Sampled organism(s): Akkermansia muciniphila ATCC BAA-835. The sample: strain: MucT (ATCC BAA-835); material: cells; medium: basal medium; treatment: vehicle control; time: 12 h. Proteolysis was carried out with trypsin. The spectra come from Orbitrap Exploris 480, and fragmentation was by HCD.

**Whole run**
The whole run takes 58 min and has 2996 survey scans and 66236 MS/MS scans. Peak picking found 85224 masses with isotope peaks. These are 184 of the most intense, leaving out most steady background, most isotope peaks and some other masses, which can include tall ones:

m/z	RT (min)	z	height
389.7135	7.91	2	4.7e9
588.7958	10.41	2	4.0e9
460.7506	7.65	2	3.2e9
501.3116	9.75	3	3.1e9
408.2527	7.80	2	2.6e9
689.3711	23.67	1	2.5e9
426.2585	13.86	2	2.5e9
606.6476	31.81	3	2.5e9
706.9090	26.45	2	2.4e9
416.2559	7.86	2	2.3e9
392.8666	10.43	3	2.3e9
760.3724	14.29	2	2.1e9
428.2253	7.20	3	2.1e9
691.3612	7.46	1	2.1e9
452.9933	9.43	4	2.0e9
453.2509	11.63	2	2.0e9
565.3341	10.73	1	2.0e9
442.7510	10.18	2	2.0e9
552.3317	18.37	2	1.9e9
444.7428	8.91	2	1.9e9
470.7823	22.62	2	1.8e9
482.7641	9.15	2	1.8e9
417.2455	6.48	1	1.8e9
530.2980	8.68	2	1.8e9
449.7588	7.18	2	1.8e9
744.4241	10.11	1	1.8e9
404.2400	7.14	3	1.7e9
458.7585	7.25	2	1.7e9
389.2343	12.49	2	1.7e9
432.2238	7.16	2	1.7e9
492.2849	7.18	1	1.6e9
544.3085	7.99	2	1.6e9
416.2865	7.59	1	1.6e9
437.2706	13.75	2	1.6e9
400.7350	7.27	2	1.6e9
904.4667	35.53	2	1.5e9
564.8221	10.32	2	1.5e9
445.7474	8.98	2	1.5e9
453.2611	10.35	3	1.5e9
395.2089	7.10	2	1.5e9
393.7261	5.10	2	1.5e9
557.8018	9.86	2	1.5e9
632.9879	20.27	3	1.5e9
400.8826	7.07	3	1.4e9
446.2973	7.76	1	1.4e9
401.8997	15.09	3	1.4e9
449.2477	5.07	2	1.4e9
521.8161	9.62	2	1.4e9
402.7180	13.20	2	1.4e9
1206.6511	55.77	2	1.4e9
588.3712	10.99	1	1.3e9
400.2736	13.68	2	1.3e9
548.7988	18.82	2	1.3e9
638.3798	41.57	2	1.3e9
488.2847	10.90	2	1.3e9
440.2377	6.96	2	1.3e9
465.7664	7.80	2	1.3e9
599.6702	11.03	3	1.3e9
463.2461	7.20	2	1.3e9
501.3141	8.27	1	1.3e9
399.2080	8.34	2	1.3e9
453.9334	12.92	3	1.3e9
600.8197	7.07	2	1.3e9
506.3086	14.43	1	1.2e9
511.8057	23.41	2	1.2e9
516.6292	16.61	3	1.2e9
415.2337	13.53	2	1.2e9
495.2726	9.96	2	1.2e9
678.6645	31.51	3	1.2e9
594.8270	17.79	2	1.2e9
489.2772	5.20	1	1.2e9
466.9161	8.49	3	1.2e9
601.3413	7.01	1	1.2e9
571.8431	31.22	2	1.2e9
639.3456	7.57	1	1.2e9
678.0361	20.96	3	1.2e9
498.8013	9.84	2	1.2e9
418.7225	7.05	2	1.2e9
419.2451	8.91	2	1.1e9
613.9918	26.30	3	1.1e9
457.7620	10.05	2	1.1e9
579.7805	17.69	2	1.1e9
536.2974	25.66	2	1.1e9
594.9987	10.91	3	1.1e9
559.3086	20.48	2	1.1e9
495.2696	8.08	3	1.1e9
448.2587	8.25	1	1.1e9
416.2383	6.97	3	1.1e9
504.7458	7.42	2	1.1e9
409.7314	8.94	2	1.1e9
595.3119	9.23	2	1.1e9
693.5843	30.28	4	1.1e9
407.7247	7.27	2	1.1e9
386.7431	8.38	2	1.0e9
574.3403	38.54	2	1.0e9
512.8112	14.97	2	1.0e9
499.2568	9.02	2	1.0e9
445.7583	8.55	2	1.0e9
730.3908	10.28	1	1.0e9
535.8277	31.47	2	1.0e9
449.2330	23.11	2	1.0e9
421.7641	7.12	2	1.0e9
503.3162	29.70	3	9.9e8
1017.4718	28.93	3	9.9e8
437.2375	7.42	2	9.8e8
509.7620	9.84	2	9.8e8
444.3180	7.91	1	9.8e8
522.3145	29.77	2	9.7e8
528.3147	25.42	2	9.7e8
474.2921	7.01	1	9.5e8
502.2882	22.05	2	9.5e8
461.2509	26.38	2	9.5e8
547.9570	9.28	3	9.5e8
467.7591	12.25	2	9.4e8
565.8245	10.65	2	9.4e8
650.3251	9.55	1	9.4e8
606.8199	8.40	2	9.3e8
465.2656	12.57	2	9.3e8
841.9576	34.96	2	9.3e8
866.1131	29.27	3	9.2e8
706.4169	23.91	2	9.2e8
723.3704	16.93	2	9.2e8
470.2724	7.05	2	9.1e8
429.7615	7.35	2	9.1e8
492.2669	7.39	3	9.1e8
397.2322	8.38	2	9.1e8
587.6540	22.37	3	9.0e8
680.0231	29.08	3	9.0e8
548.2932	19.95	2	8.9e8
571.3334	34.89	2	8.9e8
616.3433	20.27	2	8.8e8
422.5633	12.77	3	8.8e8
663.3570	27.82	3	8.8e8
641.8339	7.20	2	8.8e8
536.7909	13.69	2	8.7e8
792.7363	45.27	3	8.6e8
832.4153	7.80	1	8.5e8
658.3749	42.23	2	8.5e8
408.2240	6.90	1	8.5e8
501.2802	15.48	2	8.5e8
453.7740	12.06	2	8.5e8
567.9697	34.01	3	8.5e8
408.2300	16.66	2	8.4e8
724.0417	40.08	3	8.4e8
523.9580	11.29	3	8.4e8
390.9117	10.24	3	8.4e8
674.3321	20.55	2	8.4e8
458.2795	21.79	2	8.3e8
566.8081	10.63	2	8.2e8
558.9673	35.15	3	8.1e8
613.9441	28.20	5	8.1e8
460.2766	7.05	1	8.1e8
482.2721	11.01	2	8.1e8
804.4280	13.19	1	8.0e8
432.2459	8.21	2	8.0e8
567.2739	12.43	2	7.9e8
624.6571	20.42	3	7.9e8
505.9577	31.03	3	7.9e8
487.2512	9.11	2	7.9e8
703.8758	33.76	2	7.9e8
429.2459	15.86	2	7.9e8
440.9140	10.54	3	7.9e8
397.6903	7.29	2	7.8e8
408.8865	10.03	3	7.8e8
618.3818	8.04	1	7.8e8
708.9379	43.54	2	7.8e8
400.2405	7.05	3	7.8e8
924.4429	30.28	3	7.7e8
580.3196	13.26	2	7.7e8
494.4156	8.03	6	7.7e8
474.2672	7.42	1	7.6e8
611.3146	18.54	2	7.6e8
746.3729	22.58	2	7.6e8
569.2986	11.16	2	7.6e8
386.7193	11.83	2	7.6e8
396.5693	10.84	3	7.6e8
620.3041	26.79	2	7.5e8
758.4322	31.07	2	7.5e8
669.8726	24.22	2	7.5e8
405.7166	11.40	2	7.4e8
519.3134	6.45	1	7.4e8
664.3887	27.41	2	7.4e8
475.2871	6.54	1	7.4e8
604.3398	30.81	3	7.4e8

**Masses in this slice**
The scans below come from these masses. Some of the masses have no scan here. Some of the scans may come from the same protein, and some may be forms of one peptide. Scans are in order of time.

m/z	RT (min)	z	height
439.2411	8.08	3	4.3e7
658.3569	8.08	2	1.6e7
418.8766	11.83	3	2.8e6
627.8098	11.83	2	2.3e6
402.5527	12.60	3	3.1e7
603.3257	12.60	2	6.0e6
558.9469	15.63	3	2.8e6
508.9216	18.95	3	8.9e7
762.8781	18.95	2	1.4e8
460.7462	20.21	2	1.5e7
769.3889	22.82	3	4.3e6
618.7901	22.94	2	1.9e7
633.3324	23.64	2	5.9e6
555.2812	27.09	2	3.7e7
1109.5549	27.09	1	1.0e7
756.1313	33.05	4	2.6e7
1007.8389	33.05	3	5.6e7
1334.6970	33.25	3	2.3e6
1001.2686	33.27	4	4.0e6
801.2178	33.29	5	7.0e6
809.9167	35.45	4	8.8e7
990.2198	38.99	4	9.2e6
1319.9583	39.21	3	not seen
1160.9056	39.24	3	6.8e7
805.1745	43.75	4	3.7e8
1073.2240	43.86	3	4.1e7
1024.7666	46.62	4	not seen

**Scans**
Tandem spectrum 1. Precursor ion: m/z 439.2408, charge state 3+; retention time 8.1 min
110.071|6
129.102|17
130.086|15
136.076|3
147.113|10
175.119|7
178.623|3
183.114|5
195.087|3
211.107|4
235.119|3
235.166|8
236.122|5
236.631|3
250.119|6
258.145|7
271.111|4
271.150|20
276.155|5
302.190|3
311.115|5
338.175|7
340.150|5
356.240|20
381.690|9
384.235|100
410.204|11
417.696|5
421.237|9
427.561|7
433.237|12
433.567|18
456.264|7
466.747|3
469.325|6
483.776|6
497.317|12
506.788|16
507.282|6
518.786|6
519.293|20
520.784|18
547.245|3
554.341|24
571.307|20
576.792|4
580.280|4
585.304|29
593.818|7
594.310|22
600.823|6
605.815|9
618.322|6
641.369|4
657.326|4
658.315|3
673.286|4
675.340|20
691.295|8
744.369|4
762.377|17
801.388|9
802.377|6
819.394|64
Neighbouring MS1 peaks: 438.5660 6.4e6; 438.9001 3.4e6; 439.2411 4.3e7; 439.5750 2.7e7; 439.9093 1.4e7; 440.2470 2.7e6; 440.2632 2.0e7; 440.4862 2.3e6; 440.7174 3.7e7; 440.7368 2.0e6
Candidates, best first:
- RNLIGSGGREEK [99%]
Source protein: Peptide chain release factor 1 (prfA, B2UL99)
Peak annotations:
147.113: y1
276.155: y2
618.322: y5
675.340: y6
338.175: y6^2
762.377: y7
381.690: y7^2
819.394: y8
410.204: y8^2
466.747: y9^2
271.150: b2
384.235: b3
497.317: b4
554.341: b5
641.369: b6
456.264: b9^2
520.784: b10^2
585.304: b11^2
129.102: y1-H2O
130.086: y1-NH3
258.145: y2-H2O
657.326: y6-H2O
658.315: y6-NH3
744.369: y7-H2O
801.388: y8-H2O
802.377: y8-NH3
571.307: y11-H2O^2
576.792: b11-NH3^2
356.240: a3
469.325: a4
433.237: prec-H2O^3
433.567: prec-NH3^3

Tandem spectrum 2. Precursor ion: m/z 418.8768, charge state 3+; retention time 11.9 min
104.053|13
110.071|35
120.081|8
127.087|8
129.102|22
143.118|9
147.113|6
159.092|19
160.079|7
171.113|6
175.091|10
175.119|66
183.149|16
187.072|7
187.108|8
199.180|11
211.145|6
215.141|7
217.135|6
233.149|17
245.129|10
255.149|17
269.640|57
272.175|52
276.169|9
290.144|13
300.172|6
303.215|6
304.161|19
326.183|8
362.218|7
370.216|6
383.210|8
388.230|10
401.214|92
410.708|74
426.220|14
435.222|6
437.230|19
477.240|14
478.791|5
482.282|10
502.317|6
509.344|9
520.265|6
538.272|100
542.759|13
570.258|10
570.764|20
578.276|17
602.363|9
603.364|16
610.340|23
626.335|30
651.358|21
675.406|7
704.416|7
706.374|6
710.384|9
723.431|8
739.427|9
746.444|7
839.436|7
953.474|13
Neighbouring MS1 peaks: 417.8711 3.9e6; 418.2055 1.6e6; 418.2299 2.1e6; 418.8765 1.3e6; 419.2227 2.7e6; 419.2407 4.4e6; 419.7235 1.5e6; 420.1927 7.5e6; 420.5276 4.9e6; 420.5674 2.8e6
Candidates, best first:
- VAMNEFKSNSK [99%]
Source protein: Prepilin-type N-terminal cleavage/methylation domain-containing protein (Amuc_0394, B2UNC1)
Peak annotations:
147.113: y1
435.222: y4
710.384: y6
839.436: y7
953.474: y8
477.240: y8^2
542.759: y9^2
578.276: y10^2
171.113: b2
410.708: b7^2
129.102: y1-H2O
143.118: a2
104.053: imm(M)
120.081: imm(F)

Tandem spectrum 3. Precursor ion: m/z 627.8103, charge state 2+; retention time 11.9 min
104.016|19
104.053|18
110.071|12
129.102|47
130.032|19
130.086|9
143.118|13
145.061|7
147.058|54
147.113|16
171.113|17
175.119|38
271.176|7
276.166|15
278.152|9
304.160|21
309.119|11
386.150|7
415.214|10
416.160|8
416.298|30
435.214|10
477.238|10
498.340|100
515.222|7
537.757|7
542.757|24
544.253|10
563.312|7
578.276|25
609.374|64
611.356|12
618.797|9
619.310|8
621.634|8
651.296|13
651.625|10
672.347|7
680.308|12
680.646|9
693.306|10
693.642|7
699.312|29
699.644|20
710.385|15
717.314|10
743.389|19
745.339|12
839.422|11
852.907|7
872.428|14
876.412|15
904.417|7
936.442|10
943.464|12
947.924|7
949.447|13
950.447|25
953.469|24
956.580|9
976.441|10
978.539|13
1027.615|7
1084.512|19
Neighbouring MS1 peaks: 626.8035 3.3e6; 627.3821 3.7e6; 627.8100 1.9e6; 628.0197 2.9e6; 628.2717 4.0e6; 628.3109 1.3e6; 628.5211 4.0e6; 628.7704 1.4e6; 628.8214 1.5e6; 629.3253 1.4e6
Same neutral mass as scan 2, at another charge and at about the same time. Recurring here: scan 2's y1, y4, y6, y7, y8, y8^2, y9^2 and y10^2.
Candidates, best first:
- VAMNEFKSNSK [99%]
Source protein: Prepilin-type N-terminal cleavage/methylation domain-containing protein (Amuc_0394, B2UNC1)
Peak annotations:
147.113: y1
435.214: y4
563.312: y5
710.385: y6
839.422: y7
953.469: y8
477.238: y8^2
1084.512: y9
542.757: y9^2
578.276: y10^2
171.113: b2
129.102: y1-H2O
130.086: y1-NH3
936.442: y8-NH3
143.118: a2
618.797: prec-H2O^2
104.053: imm(M)

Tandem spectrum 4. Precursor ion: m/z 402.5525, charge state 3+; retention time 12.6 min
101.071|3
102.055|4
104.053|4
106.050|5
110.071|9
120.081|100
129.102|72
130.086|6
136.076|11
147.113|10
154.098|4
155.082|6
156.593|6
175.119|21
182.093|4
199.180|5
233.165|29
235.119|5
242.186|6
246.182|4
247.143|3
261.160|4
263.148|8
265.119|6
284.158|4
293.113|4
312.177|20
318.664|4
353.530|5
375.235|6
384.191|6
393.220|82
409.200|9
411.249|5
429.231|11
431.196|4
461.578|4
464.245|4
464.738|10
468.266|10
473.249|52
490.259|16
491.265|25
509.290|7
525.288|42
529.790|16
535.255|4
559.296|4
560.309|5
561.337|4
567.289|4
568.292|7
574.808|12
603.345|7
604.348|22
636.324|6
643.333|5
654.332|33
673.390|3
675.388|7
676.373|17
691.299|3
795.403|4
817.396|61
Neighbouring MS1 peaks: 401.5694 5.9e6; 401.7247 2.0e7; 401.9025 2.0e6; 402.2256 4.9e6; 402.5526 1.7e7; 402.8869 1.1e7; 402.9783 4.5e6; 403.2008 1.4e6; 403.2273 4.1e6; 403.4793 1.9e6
Candidates, best first:
- FLKYEGGVHR [99%]
Source protein: Peptide chain release factor 1 (prfA, B2UL99)
Peak annotations:
175.119: y1
312.177: y2
156.593: y2^2
411.249: y3
468.266: y4
525.288: y5
263.148: y5^2
654.332: y6
817.396: y7
409.200: y7^2
473.249: y8^2
529.790: y9^2
353.530: y9^3
261.160: b2
795.403: b7
636.324: y6-H2O
318.664: y6-H2O^2
464.245: y8-H2O^2
464.738: y8-NH3^2
233.165: a2
242.186: int. LK
265.119: int. YE-CO
293.113: int. YE
102.055: imm(E)
110.071: imm(H)
120.081: imm(F)
136.076: imm(Y)

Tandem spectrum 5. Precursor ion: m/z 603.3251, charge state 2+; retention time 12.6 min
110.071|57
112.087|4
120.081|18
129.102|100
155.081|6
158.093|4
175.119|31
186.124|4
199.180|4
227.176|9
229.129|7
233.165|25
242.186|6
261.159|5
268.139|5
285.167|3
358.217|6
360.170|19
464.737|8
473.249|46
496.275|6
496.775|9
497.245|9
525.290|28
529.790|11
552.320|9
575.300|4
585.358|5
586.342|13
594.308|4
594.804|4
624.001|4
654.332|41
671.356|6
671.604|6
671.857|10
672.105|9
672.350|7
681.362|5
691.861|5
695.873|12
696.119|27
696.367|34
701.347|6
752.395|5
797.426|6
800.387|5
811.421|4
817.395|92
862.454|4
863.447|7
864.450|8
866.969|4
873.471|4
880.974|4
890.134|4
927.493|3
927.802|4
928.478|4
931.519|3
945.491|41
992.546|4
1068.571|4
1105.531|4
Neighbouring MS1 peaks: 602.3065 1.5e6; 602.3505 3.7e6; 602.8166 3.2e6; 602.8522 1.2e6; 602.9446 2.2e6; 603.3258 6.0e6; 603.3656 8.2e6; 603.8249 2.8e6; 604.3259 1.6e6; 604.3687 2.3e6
Same neutral mass as scan 4, at another charge and at about the same time. Recurring here: scan 4's b2, y1, y5, y6, y7, y8^2 and y9^2.
Candidates, best first:
- FLKYEGGVHR [99%]
Source protein: Peptide chain release factor 1 (prfA, B2UL99)
Peak annotations:
175.119: y1
525.290: y5
654.332: y6
817.395: y7
945.491: y8
473.249: y8^2
529.790: y9^2
261.159: b2
552.320: b4
681.362: b5
158.093: y1-NH3
464.737: y8-NH3^2
233.165: a2
242.186: int. LK
110.071: imm(H)
112.087: imm(R-NH3)
120.081: imm(F)

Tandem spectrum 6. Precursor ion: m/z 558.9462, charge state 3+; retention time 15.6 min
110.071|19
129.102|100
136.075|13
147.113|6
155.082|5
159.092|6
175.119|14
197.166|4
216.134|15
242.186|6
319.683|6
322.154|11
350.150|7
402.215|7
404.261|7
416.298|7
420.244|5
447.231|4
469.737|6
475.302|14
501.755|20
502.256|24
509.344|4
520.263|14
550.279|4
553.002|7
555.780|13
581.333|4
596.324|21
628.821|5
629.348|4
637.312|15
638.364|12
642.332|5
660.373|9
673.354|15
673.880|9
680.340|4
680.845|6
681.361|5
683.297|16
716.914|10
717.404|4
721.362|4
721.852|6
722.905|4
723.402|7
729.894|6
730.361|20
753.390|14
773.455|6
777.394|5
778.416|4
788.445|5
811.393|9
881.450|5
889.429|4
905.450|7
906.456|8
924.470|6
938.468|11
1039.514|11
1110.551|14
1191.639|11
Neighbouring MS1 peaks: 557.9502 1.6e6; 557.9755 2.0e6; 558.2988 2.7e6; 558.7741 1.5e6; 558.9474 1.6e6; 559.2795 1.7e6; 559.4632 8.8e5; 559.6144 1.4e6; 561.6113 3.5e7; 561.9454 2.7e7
Candidates, best first:
- KSWGNIMHRFDQR [90%]
Source protein: Two component regulator propeller (AMLFYP55_00484, A0A6N2TT84)
Peak annotations:
175.119: y1
721.362: y5
637.312: y10^2
730.361: y11^2
216.134: b2
402.215: b3
1110.551: b9
555.780: b9^2
721.852: y11-NH3^2
110.071: imm(H)
159.092: imm(W)

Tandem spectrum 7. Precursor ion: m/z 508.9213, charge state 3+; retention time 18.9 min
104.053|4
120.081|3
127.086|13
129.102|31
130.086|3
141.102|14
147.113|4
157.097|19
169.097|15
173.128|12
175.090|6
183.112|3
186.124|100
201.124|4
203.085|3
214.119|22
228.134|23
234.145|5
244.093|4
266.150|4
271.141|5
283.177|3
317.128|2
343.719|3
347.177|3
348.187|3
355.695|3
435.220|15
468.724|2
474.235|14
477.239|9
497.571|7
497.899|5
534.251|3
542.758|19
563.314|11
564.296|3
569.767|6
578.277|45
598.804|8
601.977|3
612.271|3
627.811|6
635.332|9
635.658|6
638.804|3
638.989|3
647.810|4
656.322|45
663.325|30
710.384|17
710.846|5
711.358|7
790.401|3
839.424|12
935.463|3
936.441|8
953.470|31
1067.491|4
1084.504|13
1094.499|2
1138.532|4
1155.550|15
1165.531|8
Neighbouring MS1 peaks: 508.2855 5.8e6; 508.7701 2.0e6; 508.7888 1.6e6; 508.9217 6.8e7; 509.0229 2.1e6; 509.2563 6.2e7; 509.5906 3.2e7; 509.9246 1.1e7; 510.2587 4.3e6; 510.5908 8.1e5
Relative to scan 2, the neutral mass is about 270.13 Da heavier. The peaks in common include scan 2's y1, y4, y6, y7, y8, y8^2, y9^2 and y10^2.
Candidates, best first:
- NVGVAMNEFKSNSK [99%]
Source protein: Prepilin-type N-terminal cleavage/methylation domain-containing protein (Amuc_0394, B2UNC1)
Peak annotations:
147.113: y1
234.145: y2
348.187: y3
435.220: y4
563.314: y5
710.384: y6
355.695: y6^2
839.424: y7
953.470: y8
477.239: y8^2
1084.504: y9
542.758: y9^2
1155.550: y10
578.277: y10^2
627.811: y11^2
656.322: y12^2
214.119: b2
271.141: b3
129.102: y1-H2O
130.086: y1-NH3
935.463: y8-H2O
936.441: y8-NH3
468.724: y8-NH3^2
1067.491: y9-NH3
569.767: y10-NH3^2
647.810: y12-NH3^2
186.124: a2
157.097: int. VG
175.090: int. AM-CO
203.085: int. AM
228.134: int. GVA
244.093: int. NE
317.128: int. AMN
104.053: imm(M)
120.081: imm(F)

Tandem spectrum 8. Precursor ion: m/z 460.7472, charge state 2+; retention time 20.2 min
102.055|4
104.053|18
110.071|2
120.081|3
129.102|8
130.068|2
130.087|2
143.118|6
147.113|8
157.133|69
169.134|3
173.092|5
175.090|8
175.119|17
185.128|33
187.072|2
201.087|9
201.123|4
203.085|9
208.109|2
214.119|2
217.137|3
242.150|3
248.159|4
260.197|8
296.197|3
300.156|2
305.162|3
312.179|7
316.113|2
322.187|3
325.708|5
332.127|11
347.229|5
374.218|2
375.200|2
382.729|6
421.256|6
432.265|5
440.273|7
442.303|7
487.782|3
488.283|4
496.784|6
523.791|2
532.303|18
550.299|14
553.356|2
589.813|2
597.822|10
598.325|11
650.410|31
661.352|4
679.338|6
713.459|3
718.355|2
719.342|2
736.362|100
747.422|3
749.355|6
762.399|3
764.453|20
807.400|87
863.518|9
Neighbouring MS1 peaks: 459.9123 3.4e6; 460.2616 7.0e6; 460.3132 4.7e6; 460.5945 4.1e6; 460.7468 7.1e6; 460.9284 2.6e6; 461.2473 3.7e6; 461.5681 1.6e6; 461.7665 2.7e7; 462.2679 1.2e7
Candidates, best first:
- IAGEEVFR [99%]
Source protein: Peptide chain release factor 1 (prfA, B2UL99)
Peak annotations:
175.119: y1
322.187: y2
421.256: y3
550.299: y4
679.338: y5
736.362: y6
807.400: y7
185.128: b2
242.150: b3
305.162: y2-NH3
718.355: y6-H2O
719.342: y6-NH3
157.133: a2
187.072: int. GE
316.113: int. GEE
102.055: imm(E)
120.081: imm(F)
Likely co-fragmented peptide: ALMAEVNPLKHR/3 at m/z 460.26, with y2 312.179, y3 440.273, y4 553.356, y5 650.410, y6 764.453, y7 863.518

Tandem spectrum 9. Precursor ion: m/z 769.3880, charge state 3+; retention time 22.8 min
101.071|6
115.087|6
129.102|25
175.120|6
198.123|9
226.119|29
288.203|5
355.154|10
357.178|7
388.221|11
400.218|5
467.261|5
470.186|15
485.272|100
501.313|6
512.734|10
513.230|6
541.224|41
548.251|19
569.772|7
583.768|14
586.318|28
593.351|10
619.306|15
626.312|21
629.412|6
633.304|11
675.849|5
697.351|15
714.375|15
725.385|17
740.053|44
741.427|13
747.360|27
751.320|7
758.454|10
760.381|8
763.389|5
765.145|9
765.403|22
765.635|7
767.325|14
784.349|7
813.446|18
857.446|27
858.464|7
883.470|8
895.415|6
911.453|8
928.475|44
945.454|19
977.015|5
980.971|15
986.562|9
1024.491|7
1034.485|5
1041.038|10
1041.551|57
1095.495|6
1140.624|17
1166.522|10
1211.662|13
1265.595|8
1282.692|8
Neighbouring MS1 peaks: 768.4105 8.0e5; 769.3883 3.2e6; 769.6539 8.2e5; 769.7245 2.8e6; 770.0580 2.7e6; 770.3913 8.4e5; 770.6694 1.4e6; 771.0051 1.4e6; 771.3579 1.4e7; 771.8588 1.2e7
Candidates, best first: unassigned

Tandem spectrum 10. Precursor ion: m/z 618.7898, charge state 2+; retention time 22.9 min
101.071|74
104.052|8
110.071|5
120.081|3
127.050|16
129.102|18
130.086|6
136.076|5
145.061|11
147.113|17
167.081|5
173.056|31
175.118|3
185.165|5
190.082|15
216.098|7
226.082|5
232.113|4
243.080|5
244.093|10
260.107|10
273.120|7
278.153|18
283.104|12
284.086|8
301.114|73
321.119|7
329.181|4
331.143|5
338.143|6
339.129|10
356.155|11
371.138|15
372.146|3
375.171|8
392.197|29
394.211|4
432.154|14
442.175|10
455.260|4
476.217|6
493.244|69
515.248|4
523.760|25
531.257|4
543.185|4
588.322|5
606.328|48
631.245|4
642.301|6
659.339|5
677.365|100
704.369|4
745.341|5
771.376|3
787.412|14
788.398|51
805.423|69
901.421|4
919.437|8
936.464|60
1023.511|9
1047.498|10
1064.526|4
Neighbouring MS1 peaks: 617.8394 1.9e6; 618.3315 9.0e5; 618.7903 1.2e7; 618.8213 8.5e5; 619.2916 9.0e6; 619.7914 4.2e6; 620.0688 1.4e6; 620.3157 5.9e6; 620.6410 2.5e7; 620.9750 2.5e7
Candidates, best first:
- GDQMQALTNMK [99%]
Source protein: Prepilin-type N-terminal cleavage/methylation domain-containing protein (Amuc_0394, B2UNC1)
Peak annotations:
147.113: y1
278.153: y2
392.197: y3
493.244: y4
606.328: y5
677.365: y6
805.423: y7
936.464: y8
1064.526: y9
173.056: b2
301.114: b3
432.154: b4
631.245: b6
129.102: y1-H2O
130.086: y1-NH3
375.171: y3-NH3
476.217: y4-NH3
588.322: y5-H2O
787.412: y7-H2O
788.398: y7-NH3
394.211: y7-H2O^2
919.437: y8-NH3
1047.498: y9-NH3
523.760: y9-H2O^2
283.104: b3-H2O
284.086: b3-NH3
543.185: b5-NH3
145.061: a2
273.120: a3
216.098: int. TN
232.113: int. QM-CO
244.093: int. DQ
260.107: int. QM
329.181: int. LTN
331.143: int. MQA
101.071: imm(Q)
104.052: imm(M)

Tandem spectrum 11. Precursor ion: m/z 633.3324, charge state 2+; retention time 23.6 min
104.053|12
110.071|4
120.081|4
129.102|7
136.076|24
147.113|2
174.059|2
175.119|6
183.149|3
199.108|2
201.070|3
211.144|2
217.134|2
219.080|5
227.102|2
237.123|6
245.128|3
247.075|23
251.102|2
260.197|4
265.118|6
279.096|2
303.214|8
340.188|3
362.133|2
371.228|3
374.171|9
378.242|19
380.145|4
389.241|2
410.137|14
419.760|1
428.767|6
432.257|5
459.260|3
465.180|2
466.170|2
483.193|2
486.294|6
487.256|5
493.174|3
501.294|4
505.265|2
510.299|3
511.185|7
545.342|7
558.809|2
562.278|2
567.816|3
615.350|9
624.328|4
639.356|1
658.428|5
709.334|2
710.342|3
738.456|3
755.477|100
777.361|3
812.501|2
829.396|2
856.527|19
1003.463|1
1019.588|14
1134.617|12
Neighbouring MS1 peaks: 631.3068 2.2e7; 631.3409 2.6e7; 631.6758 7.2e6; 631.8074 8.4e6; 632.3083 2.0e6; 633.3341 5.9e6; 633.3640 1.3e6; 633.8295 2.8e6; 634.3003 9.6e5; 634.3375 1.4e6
Candidates, best first:
- MDYTPLIEKR [99%]
Source protein: Peptide chain release factor 1 (prfA, B2UL99)
Peak annotations:
175.119: y1
303.214: y2
432.257: y3
545.342: y4
658.428: y5
755.477: y6
378.242: y6^2
856.527: y7
428.767: y7^2
1019.588: y8
510.299: y8^2
1134.617: y9
567.816: y9^2
247.075: b2
410.137: b3
511.185: b4
738.456: y6-NH3
419.760: y7-H2O^2
501.294: y8-H2O^2
558.809: y9-H2O^2
493.174: b4-H2O
219.080: a2
483.193: a4
624.328: prec-H2O^2
183.149: int. PL-CO
199.108: int. TP
211.144: int. PL
237.123: int. YT-CO
251.102: int. DY-CO
265.118: int. YT
279.096: int. DY
362.133: int. DYT-H2O
371.228: int. IEK
380.145: int. DYT
104.053: imm(M)
136.076: imm(Y)

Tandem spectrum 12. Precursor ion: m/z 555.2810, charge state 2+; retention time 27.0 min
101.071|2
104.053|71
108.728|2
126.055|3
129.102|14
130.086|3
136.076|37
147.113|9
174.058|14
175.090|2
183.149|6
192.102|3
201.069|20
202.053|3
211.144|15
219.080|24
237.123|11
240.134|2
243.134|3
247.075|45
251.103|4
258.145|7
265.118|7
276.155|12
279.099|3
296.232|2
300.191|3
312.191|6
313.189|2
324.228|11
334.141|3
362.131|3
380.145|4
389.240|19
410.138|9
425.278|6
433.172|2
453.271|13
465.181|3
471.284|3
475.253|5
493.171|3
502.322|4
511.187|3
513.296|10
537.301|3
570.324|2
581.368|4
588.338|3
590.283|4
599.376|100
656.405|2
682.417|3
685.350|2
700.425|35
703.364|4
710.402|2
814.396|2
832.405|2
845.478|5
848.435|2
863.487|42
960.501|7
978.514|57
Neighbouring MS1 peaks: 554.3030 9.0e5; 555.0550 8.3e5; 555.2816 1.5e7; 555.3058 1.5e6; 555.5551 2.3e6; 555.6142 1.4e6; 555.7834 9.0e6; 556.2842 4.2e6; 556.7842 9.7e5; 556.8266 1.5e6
Compared with scan 11, this peptide measures about 156.10 Da lighter. Shared peaks include scan 11's b2, b3 and b4. Moved by the same mass: that scan's y2 to 147.113 (y1 here), y3 to 276.155 (y2 here), y4 to 389.240 (y3 here), y5 to 502.322 (y4 here), y6 to 599.376 (y5 here).
Candidates, best first:
- MDYTPLIEK [99%]
Source protein: Peptide chain release factor 1 (prfA, B2UL99)
Peak annotations:
147.113: y1
276.155: y2
389.240: y3
502.322: y4
599.376: y5
300.191: y5^2
700.425: y6
863.487: y7
978.514: y8
247.075: b2
410.138: b3
511.187: b4
129.102: y1-H2O
130.086: y1-NH3
258.145: y2-H2O
581.368: y5-H2O
682.417: y6-H2O
845.478: y7-H2O
960.501: y8-H2O
493.171: b4-H2O
219.080: a2
183.149: int. PL-CO
211.144: int. PL
237.123: int. YT-CO
243.134: int. IE
251.103: int. DY-CO
265.118: int. YT
279.099: int. DY
312.191: int. TPL
324.228: int. PLI
380.145: int. DYT
425.278: int. TPLI
453.271: int. PLIE
475.253: int. YTPL
104.053: imm(M)
136.076: imm(Y)

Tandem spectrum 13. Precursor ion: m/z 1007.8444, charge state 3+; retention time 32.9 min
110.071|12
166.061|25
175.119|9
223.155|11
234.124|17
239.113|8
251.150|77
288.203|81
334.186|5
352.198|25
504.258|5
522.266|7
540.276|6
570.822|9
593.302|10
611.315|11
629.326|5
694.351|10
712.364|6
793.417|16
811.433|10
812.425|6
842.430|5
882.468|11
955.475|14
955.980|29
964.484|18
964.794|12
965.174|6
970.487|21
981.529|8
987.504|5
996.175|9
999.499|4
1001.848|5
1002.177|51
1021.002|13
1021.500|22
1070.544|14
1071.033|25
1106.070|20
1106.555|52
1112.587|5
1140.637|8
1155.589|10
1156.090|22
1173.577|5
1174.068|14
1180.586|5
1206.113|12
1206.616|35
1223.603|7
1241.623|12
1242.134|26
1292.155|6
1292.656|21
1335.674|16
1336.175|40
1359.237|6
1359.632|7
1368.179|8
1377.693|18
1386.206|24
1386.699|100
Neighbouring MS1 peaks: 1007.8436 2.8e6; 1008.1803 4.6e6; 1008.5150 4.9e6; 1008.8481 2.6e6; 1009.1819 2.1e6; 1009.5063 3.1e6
Candidates, best first:
- IHTSTATVAVMPEAEEVDIEIRPEDLR [99%]
Source protein: Peptide chain release factor 1 (prfA, B2UL99)
Peak annotations:
175.119: y1
288.203: y2
629.326: y5
1140.637: y9
570.822: y9^2
842.430: y14^2
955.475: y16^2
1021.002: y17^2
1070.544: y18^2
1155.589: y20^2
1206.113: y21^2
1241.623: y22^2
1292.155: y23^2
1335.674: y24^2
1386.206: y25^2
251.150: b2
352.198: b3
540.276: b5
611.315: b6
712.364: b7
811.433: b8
882.468: b9
981.529: b10
1112.587: b11
1377.693: y25-NH3^2
334.186: b3-H2O
522.266: b5-H2O
593.302: b6-H2O
694.351: b7-H2O
793.417: b8-H2O
223.155: a2
1001.848: prec-H2O^3
1002.177: prec-NH3^3
239.113: int. HT
110.071: imm(H)
955.980: y16^2 iso1
1021.500: y17^2 iso1
1156.090: y20^2 iso1
1242.134: y22^2 iso1
1336.175: y24^2 iso1

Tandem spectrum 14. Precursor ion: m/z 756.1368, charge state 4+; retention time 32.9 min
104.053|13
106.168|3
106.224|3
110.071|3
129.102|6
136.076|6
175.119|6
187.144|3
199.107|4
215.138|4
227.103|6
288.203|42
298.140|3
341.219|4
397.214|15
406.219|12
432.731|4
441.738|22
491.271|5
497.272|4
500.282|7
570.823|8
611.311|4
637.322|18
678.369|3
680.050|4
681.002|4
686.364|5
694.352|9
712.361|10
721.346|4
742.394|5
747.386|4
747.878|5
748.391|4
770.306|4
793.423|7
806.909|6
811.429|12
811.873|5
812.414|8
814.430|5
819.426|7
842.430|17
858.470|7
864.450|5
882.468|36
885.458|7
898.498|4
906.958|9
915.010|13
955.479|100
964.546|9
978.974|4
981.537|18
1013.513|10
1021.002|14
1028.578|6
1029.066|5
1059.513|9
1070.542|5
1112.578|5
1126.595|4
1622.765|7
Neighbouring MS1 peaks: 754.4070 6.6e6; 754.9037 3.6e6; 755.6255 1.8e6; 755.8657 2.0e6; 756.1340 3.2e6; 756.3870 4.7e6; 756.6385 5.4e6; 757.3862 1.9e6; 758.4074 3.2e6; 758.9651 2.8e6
The same neutral mass as scan 13, in a different charge state and at about the same time. The peaks in common include that scan's b11, y1, y2, y9^2, y14^2, y16^2, y17^2 and y18^2.
Candidates, best first:
- IHTSTATVAVMPEAEEVDIEIRPEDLR [98%]
Source protein: Peptide chain release factor 1 (prfA, B2UL99)
Peak annotations:
175.119: y1
288.203: y2
570.823: y9^2
742.394: y12^2
806.909: y13^2
842.430: y14^2
906.958: y15^2
955.479: y16^2
637.322: y16^3
1021.002: y17^2
681.002: y17^3
1070.542: y18^2
611.311: b6
712.361: b7
811.429: b8
406.219: b8^2
882.468: b9
441.738: b9^2
981.537: b10
491.271: b10^2
1112.578: b11
694.352: b7-H2O
793.423: b8-H2O
397.214: b8-H2O^2
864.450: b9-H2O
432.731: b9-H2O^2
199.107: int. PE-CO
227.103: int. PE
298.140: int. PEA
104.053: imm(M)
110.071: imm(H)

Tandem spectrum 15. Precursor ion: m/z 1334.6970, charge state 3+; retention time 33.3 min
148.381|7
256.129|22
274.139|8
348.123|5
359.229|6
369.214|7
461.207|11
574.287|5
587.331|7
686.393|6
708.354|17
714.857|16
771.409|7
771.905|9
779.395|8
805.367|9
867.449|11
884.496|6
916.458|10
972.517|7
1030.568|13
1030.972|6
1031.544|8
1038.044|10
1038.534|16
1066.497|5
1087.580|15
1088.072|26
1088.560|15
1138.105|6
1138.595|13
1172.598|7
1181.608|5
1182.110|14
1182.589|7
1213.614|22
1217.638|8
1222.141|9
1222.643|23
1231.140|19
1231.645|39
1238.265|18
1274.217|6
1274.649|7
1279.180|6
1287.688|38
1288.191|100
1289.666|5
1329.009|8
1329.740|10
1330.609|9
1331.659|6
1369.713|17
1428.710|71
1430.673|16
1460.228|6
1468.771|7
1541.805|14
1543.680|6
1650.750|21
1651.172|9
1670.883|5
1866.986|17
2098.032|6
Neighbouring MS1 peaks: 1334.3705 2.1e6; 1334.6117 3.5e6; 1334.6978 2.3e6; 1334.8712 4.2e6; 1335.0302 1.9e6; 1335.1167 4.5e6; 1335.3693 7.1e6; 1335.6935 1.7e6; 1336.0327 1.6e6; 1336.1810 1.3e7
Candidates, best first:
- KGDNNKKVGIGSSVGEYPLMVTSVLPGEDGSTVVAGNAVR [90%]
Source protein: Prepilin-type N-terminal cleavage/methylation domain-containing protein (Amuc_0394, B2UNC1)
Peak annotations:
587.331: y6
686.393: y7
1030.568: y11
1274.649: y13
1331.659: y14
1428.710: y15
714.857: y15^2
1541.805: y16
771.409: y16^2
884.496: b8
867.449: b17^2
972.517: b19^2
1038.044: b20^2
1087.580: b21^2
1138.105: b22^2
1181.608: b23^2
1231.140: b24^2
1287.688: b25^2
1172.598: b23-H2O^2
1222.141: b24-H2O^2
1222.643: b24-NH3^2
1279.180: b25-NH3^2
1329.009: prec-NH3^3
256.129: int. SSV-H2O
274.139: int. SSV
771.905: y16^2 iso1
1182.110: b23^2 iso1
1231.645: b24^2 iso1
1288.191: b25^2 iso1

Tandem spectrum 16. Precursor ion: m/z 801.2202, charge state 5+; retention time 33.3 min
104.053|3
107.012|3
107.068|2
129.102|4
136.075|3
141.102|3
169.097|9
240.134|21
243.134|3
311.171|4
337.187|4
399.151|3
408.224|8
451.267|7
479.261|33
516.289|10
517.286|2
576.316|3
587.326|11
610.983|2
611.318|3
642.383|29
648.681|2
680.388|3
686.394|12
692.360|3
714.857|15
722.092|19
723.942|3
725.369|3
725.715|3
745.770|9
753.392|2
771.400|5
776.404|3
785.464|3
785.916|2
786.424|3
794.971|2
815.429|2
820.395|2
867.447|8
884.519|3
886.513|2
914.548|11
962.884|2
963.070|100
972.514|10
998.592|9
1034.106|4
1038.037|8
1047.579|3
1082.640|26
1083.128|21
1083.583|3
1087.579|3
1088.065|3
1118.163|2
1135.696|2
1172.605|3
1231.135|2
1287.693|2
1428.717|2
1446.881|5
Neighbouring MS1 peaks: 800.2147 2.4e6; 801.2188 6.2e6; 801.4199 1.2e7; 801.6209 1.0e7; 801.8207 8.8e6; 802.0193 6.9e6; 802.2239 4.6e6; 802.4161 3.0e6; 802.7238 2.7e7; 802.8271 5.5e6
The same neutral mass as scan 15, in a different charge state and at about the same time. Shared peaks include that scan's b21^2, b24^2, b25^2, y6, y7, y15, y15^2 and y16^2.
Candidates, best first:
- KGDNNKKVGIGSSVGEYPLMVTSVLPGEDGSTVVAGNAVR [90%]
Source protein: Prepilin-type N-terminal cleavage/methylation domain-containing protein (Amuc_0394, B2UNC1)
Peak annotations:
516.289: y5
587.326: y6
686.394: y7
785.464: y8
886.513: y9
1428.717: y15
714.857: y15^2
771.400: y16^2
785.916: b16^2
867.447: b17^2
610.983: b18^3
972.514: b19^2
648.681: b19^3
1038.037: b20^2
692.360: b20^3
1087.579: b21^2
1231.135: b24^2
1287.693: b25^2
169.097: b2-NH3
1172.605: b23-H2O^2
399.151: int. PGED
104.053: imm(M)
136.075: imm(Y)
611.318: b18^3 iso1
786.424: b16^2 iso1

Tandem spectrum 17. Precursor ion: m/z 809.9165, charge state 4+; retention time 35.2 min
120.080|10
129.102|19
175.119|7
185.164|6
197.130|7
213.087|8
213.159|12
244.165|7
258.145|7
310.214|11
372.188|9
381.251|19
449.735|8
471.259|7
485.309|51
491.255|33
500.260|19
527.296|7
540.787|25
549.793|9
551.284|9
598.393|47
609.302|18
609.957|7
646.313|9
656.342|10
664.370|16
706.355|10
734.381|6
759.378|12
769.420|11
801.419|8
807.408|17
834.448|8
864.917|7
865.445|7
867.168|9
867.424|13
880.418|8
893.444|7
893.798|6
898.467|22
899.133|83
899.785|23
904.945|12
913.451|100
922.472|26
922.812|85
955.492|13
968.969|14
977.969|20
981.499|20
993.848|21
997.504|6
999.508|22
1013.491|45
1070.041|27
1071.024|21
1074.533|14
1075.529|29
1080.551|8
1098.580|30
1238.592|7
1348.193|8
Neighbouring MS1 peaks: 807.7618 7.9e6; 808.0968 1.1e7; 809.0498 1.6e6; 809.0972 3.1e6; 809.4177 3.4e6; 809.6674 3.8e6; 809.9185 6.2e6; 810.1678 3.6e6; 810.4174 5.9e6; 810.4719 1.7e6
Candidates, best first:
- QRLEELETVIAEPDFFNDQKKASEIMR [99%]
Source protein: Peptide chain release factor 1 (prfA, B2UL99)
Peak annotations:
175.119: y1
706.355: y6
834.448: y7
807.408: y13^2
864.917: y14^2
913.451: y15^2
609.302: y15^3
977.969: y16^2
1013.491: y17^2
1070.041: y18^2
527.296: b4
656.342: b5
769.420: b6
898.467: b7
449.735: b7^2
999.508: b8
500.260: b8^2
1098.580: b9
549.793: b9^2
904.945: y15-NH3^2
968.969: y16-H2O^2
981.499: b8-H2O
491.255: b8-H2O^2
540.787: b9-H2O^2
185.164: int. VI-CO
213.087: int. PD
213.159: int. VI
372.188: int. DQK
120.080: imm(F)

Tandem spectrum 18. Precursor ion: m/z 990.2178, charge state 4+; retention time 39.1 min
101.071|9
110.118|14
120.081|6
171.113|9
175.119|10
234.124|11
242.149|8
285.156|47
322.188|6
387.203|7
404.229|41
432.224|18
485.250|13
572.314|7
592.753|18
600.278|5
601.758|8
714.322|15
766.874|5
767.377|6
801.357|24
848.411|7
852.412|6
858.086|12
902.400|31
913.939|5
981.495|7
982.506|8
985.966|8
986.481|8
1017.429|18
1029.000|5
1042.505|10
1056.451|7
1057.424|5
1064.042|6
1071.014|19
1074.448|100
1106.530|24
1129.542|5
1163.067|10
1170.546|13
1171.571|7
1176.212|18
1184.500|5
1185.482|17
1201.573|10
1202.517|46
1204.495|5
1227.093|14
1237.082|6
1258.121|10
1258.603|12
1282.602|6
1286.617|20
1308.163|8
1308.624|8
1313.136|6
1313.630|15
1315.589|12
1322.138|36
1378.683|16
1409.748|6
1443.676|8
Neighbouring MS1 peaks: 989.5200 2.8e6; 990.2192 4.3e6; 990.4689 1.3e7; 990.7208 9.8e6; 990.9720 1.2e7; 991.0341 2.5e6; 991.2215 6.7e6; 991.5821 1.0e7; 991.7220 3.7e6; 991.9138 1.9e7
Candidates, best first:
- LGNFPDDITADRVVAQHNYMSGLGALQGDTSNDYFR [99%]
Source protein: Prepilin-type N-terminal cleavage/methylation domain-containing protein (Amuc_0394, B2UNC1)
Peak annotations:
175.119: y1
322.188: y2
485.250: y3
600.278: y4
714.322: y5
801.357: y6
902.400: y7
1017.429: y8
1074.448: y9
1202.517: y10
601.758: y10^2
1315.589: y11
1176.212: y32^3
171.113: b2
285.156: b3
432.224: b4
1129.542: b20^2
1201.573: b22^2
1258.121: b23^2
1286.617: b24^2
858.086: b24^3
1322.138: b25^2
1378.683: b26^2
1056.451: y9-H2O
1057.424: y9-NH3
1184.500: y10-H2O
1185.482: y10-NH3
592.753: y10-H2O^2
848.411: b16-NH3^2
1313.136: b25-H2O^2
1313.630: b25-NH3^2
404.229: a4
985.966: prec-NH3^4
242.149: int. LQ
101.071: imm(Q)
120.081: imm(F)

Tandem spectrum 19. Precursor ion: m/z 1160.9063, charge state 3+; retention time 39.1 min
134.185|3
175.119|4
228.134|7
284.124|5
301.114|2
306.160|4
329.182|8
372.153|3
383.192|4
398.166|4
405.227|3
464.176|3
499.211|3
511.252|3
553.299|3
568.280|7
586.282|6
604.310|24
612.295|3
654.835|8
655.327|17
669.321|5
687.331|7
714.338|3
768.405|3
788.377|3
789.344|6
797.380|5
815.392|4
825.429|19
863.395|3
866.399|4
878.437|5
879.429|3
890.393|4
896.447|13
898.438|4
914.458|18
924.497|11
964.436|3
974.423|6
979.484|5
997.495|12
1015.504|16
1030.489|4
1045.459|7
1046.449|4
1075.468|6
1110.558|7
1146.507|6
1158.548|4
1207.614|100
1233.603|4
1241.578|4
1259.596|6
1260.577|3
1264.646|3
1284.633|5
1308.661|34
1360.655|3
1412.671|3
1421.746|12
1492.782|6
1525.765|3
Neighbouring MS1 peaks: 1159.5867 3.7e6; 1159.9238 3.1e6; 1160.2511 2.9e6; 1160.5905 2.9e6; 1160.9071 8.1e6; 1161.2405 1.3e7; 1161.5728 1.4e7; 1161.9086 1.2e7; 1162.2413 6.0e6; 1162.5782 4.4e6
Candidates, best first:
- VQTPSGGSTVTPNGEIYDGQALTPGEVGISYVMR [99%]
Source protein: Prepilin-type N-terminal cleavage/methylation domain-containing protein (Amuc_0394, B2UNC1)
Peak annotations:
175.119: y1
306.160: y2
405.227: y3
655.327: y5
768.405: y6
825.429: y7
924.497: y8
1110.558: y10
1207.614: y11
604.310: y11^2
1308.661: y12
654.835: y12^2
1421.746: y13
1492.782: y14
1233.603: y23^2
228.134: b2
329.182: b3
714.338: b8
815.392: b9
914.458: b10
1015.504: b11
1412.671: b15
797.380: b9-H2O
896.447: b10-H2O
997.495: b11-H2O
284.124: int. PGE
301.114: int. NGE
372.153: int. DGQA
383.192: int. PGEV
398.166: int. PNGE
464.176: int. YDGQ
511.252: int. PNGEI
553.299: int. PGEVGI

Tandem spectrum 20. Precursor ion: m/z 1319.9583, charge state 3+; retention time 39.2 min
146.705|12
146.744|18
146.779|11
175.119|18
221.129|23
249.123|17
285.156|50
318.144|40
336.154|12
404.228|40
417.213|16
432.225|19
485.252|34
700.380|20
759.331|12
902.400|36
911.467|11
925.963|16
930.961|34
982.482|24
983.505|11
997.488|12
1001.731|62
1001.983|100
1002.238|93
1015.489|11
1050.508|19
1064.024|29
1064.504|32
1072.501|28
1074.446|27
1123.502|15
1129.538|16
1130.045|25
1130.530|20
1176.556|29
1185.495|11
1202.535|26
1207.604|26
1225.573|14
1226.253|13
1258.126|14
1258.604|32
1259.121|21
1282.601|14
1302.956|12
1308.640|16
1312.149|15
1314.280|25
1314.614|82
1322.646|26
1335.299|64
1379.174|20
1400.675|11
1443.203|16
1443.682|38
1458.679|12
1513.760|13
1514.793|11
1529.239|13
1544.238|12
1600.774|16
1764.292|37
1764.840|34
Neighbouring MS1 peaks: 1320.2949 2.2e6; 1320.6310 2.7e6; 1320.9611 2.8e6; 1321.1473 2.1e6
Same neutral mass as scan 18, in a different charge state and at about the same time. Shared peaks include that scan's b3, b4, b20^2, y1, y3, y7 and y9.
Candidates, best first:
- LGNFPDDITADRVVAQHNYMSGLGALQGDTSNDYFR [90%]
Source protein: Prepilin-type N-terminal cleavage/methylation domain-containing protein (Amuc_0394, B2UNC1)
Peak annotations:
175.119: y1
485.252: y3
902.400: y7
1074.446: y9
1123.502: y20^2
285.156: b3
432.225: b4
759.331: b7
1513.760: b14
982.482: b18^2
1064.024: b19^2
1129.538: b20^2
404.228: a4
1314.280: prec-NH3^3
1130.045: b20^2 iso1
1314.614: prec-NH3^3 iso1

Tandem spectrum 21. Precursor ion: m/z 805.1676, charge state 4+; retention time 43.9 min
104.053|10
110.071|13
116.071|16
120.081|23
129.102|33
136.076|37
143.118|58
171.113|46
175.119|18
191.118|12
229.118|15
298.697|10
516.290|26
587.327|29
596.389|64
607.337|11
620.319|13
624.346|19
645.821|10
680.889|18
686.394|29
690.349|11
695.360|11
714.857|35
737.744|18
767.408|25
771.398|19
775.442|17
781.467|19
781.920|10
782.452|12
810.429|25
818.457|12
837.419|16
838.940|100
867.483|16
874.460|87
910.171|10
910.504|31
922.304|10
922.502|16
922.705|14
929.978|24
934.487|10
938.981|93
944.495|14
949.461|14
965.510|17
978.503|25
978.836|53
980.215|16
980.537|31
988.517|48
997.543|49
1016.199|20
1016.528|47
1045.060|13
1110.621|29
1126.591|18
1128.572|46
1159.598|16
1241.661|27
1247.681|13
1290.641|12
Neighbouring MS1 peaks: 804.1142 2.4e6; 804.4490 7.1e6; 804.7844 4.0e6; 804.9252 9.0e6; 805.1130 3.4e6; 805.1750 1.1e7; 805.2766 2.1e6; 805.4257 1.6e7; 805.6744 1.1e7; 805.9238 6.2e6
Against scan 16, the neutral mass is about 784.42 Da lighter. The peaks in common include scan 16's y5, y6, y7, y15^2 and y16^2.
Candidates, best first:
- VGIGSSVGEYPLMVTSVLPGEDGSTVVAGNAVR [90%]
Source protein: Prepilin-type N-terminal cleavage/methylation domain-containing protein (Amuc_0394, B2UNC1)
Peak annotations:
175.119: y1
516.290: y5
587.327: y6
686.394: y7
714.857: y15^2
771.398: y16^2
949.461: b10
1159.598: b12
1290.641: b13
1128.572: y12-NH3
1126.591: y23-NH3^2
129.102: a2
104.053: imm(M)
136.076: imm(Y)
Likely co-fragmented peptide: AVIDQYFKYLVEAGGSDLHLSEGQPPKVR/4 at m/z 804.92, with b2 171.113, y5 596.389, b6 690.349, y7 781.467, b7 837.419, y8 910.504, b8 965.510, y9 997.543, y10 1110.621, b10 1241.661, y11 1247.681

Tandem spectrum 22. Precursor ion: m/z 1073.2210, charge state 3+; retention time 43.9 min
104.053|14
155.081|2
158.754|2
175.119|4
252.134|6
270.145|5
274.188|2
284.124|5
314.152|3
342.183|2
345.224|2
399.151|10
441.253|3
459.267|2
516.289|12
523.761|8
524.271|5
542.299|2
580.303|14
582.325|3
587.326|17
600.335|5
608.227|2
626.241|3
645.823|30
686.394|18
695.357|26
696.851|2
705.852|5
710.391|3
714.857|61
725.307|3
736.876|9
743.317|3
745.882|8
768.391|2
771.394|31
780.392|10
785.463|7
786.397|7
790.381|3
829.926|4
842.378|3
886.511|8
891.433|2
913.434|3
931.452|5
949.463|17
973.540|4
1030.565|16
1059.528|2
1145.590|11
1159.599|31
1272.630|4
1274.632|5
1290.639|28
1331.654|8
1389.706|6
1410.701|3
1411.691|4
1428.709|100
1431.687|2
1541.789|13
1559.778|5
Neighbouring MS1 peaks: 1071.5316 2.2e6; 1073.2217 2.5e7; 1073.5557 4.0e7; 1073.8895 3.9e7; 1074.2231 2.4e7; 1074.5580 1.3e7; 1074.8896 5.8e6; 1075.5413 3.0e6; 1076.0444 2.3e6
Same neutral mass as scan 21, at another charge and at about the same time. Shared peaks include scan 21's b12, b13, y1, y5, y6, y7, y15^2 and y16^2.
Candidates, best first:
- VGIGSSVGEYPLMVTSVLPGEDGSTVVAGNAVR [99%]
Source protein: Prepilin-type N-terminal cleavage/methylation domain-containing protein (Amuc_0394, B2UNC1)
Peak annotations:
175.119: y1
274.188: y2
345.224: y3
459.267: y4
516.289: y5
587.326: y6
686.394: y7
785.463: y8
886.511: y9
973.540: y10
1030.565: y11
1145.590: y12
1274.632: y13
1331.654: y14
1428.709: y15
714.857: y15^2
1541.789: y16
771.394: y16^2
1559.778: y32^2
600.335: b7
786.397: b9
949.463: b10
1159.599: b12
1290.639: b13
1389.706: b14
441.253: y4-H2O
1410.701: y15-H2O
1411.691: y15-NH3
705.852: y15-H2O^2
582.325: b7-H2O
768.391: b9-H2O
931.452: b10-H2O
1272.630: b13-H2O
155.081: int. PG
284.124: int. PGE
342.183: int. PLM
399.151: int. PGED
542.299: int. PLMVT
104.053: imm(M)

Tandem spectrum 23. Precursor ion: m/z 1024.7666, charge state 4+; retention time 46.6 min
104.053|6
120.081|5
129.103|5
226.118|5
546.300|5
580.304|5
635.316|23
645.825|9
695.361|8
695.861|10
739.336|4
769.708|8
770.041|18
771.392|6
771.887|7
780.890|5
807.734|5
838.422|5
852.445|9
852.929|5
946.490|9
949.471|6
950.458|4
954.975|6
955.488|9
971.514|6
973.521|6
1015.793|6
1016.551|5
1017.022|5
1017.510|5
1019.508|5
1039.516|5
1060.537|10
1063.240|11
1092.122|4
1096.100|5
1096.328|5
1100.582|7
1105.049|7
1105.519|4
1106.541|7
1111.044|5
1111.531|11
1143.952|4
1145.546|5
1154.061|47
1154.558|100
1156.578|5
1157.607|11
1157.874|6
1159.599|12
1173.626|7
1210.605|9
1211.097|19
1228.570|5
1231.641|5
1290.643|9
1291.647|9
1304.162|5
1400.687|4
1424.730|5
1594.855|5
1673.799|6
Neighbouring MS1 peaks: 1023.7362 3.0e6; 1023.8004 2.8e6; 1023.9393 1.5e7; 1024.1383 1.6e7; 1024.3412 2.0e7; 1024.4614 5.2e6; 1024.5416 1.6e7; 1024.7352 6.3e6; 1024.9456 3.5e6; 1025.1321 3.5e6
Against scan 21, this peptide measures about 878.40 Da heavier. The peaks in common include that scan's b10, b12 and b13. Shifted by that mass, divided by the ion's charge: that scan's y15^2 to 1154.061 (y22^2 here), y16^2 to 1210.605 (y23^2 here).
Candidates, best first:
- VGIGSSVGEYPLMVTSVLPGEDGSTVVAGNAVRFDPESFR [60%]
Source protein: Prepilin-type N-terminal cleavage/methylation domain-containing protein (Amuc_0394, B2UNC1), if the peptide is right
Peak annotations:
635.316: y5
954.975: y18^2
1105.519: y21^2
1154.061: y22^2
769.708: y22^3
1210.605: y23^2
1017.510: y29^3
949.471: b10
1159.599: b12
1290.643: b13
1145.546: y22-NH3^2
129.103: a2
104.053: imm(M)
120.081: imm(F)
770.041: y22^3 iso1
1154.558: y22^2 iso1
1211.097: y23^2 iso1
1291.647: b13 iso1

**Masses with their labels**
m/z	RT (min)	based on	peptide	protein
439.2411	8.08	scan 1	RNLIGSGGREEK	prfA
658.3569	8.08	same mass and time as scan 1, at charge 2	RNLIGSGGREEK	prfA
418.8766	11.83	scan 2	VAMNEFKSNSK	Prepilin-type N-terminal cleavage/methylation domain-containing protein (B2UNC1)
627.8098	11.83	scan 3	VAMNEFKSNSK	Prepilin-type N-terminal cleavage/methylation domain-containing protein (B2UNC1)
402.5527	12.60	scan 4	FLKYEGGVHR	prfA
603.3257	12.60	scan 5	FLKYEGGVHR	prfA
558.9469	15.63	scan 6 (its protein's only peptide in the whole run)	KSWGNIMHRFDQR	Two component regulator propeller (A0A6N2TT84) (rests on one peptide)
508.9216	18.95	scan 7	NVGVAMNEFKSNSK	Prepilin-type N-terminal cleavage/methylation domain-containing protein (B2UNC1)
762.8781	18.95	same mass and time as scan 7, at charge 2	NVGVAMNEFKSNSK	Prepilin-type N-terminal cleavage/methylation domain-containing protein (B2UNC1)
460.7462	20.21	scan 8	IAGEEVFR	prfA
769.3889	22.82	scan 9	unlabelled	-
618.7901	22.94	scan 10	GDQMQALTNMK	Prepilin-type N-terminal cleavage/methylation domain-containing protein (B2UNC1)
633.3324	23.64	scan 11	MDYTPLIEKR	prfA
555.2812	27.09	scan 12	MDYTPLIEK	prfA
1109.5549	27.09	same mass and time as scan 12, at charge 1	MDYTPLIEK	prfA
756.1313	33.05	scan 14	IHTSTATVAVMPEAEEVDIEIRPEDLR	prfA
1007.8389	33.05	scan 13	IHTSTATVAVMPEAEEVDIEIRPEDLR	prfA
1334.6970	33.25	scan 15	KGDNNKKVGIGSSVGEYPLMVTSVLPGEDGSTVVAGNAVR	Prepilin-type N-terminal cleavage/methylation domain-containing protein (B2UNC1)
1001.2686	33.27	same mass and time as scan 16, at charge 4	KGDNNKKVGIGSSVGEYPLMVTSVLPGEDGSTVVAGNAVR	Prepilin-type N-terminal cleavage/methylation domain-containing protein (B2UNC1)
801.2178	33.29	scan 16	KGDNNKKVGIGSSVGEYPLMVTSVLPGEDGSTVVAGNAVR	Prepilin-type N-terminal cleavage/methylation domain-containing protein (B2UNC1)
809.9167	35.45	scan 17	QRLEELETVIAEPDFFNDQKKASEIMR	prfA
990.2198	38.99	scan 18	LGNFPDDITADRVVAQHNYMSGLGALQGDTSNDYFR	Prepilin-type N-terminal cleavage/methylation domain-containing protein (B2UNC1)
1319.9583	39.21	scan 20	LGNFPDDITADRVVAQHNYMSGLGALQGDTSNDYFR	Prepilin-type N-terminal cleavage/methylation domain-containing protein (B2UNC1)
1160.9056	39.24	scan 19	VQTPSGGSTVTPNGEIYDGQALTPGEVGISYVMR	Prepilin-type N-terminal cleavage/methylation domain-containing protein (B2UNC1)
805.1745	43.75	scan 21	VGIGSSVGEYPLMVTSVLPGEDGSTVVAGNAVR	Prepilin-type N-terminal cleavage/methylation domain-containing protein (B2UNC1)
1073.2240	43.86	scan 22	VGIGSSVGEYPLMVTSVLPGEDGSTVVAGNAVR	Prepilin-type N-terminal cleavage/methylation domain-containing protein (B2UNC1)
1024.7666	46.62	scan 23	VGIGSSVGEYPLMVTSVLPGEDGSTVVAGNAVRFDPESFR (uncertain)	Prepilin-type N-terminal cleavage/methylation domain-containing protein (B2UNC1), if the peptide is right

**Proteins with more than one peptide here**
- Scans 1, 4, 5, 8, 11, 12, 13, 14 and 17: 7 peptides of Peptide chain release factor 1 (prfA, B2UL99). These scans cover residues 1-10, 12-38, 166-183, 196-222 and 294-305 of its 358 residues.
- Scans 2, 3, 7, 10, 15, 16, 18, 19, 20, 21 and 22: 7 peptides of Prepilin-type N-terminal cleavage/methylation domain-containing protein (Amuc_0394, B2UNC1). These scans cover residues 44-104 and 121-194 of its 252 residues. Scan 23 may belong here too.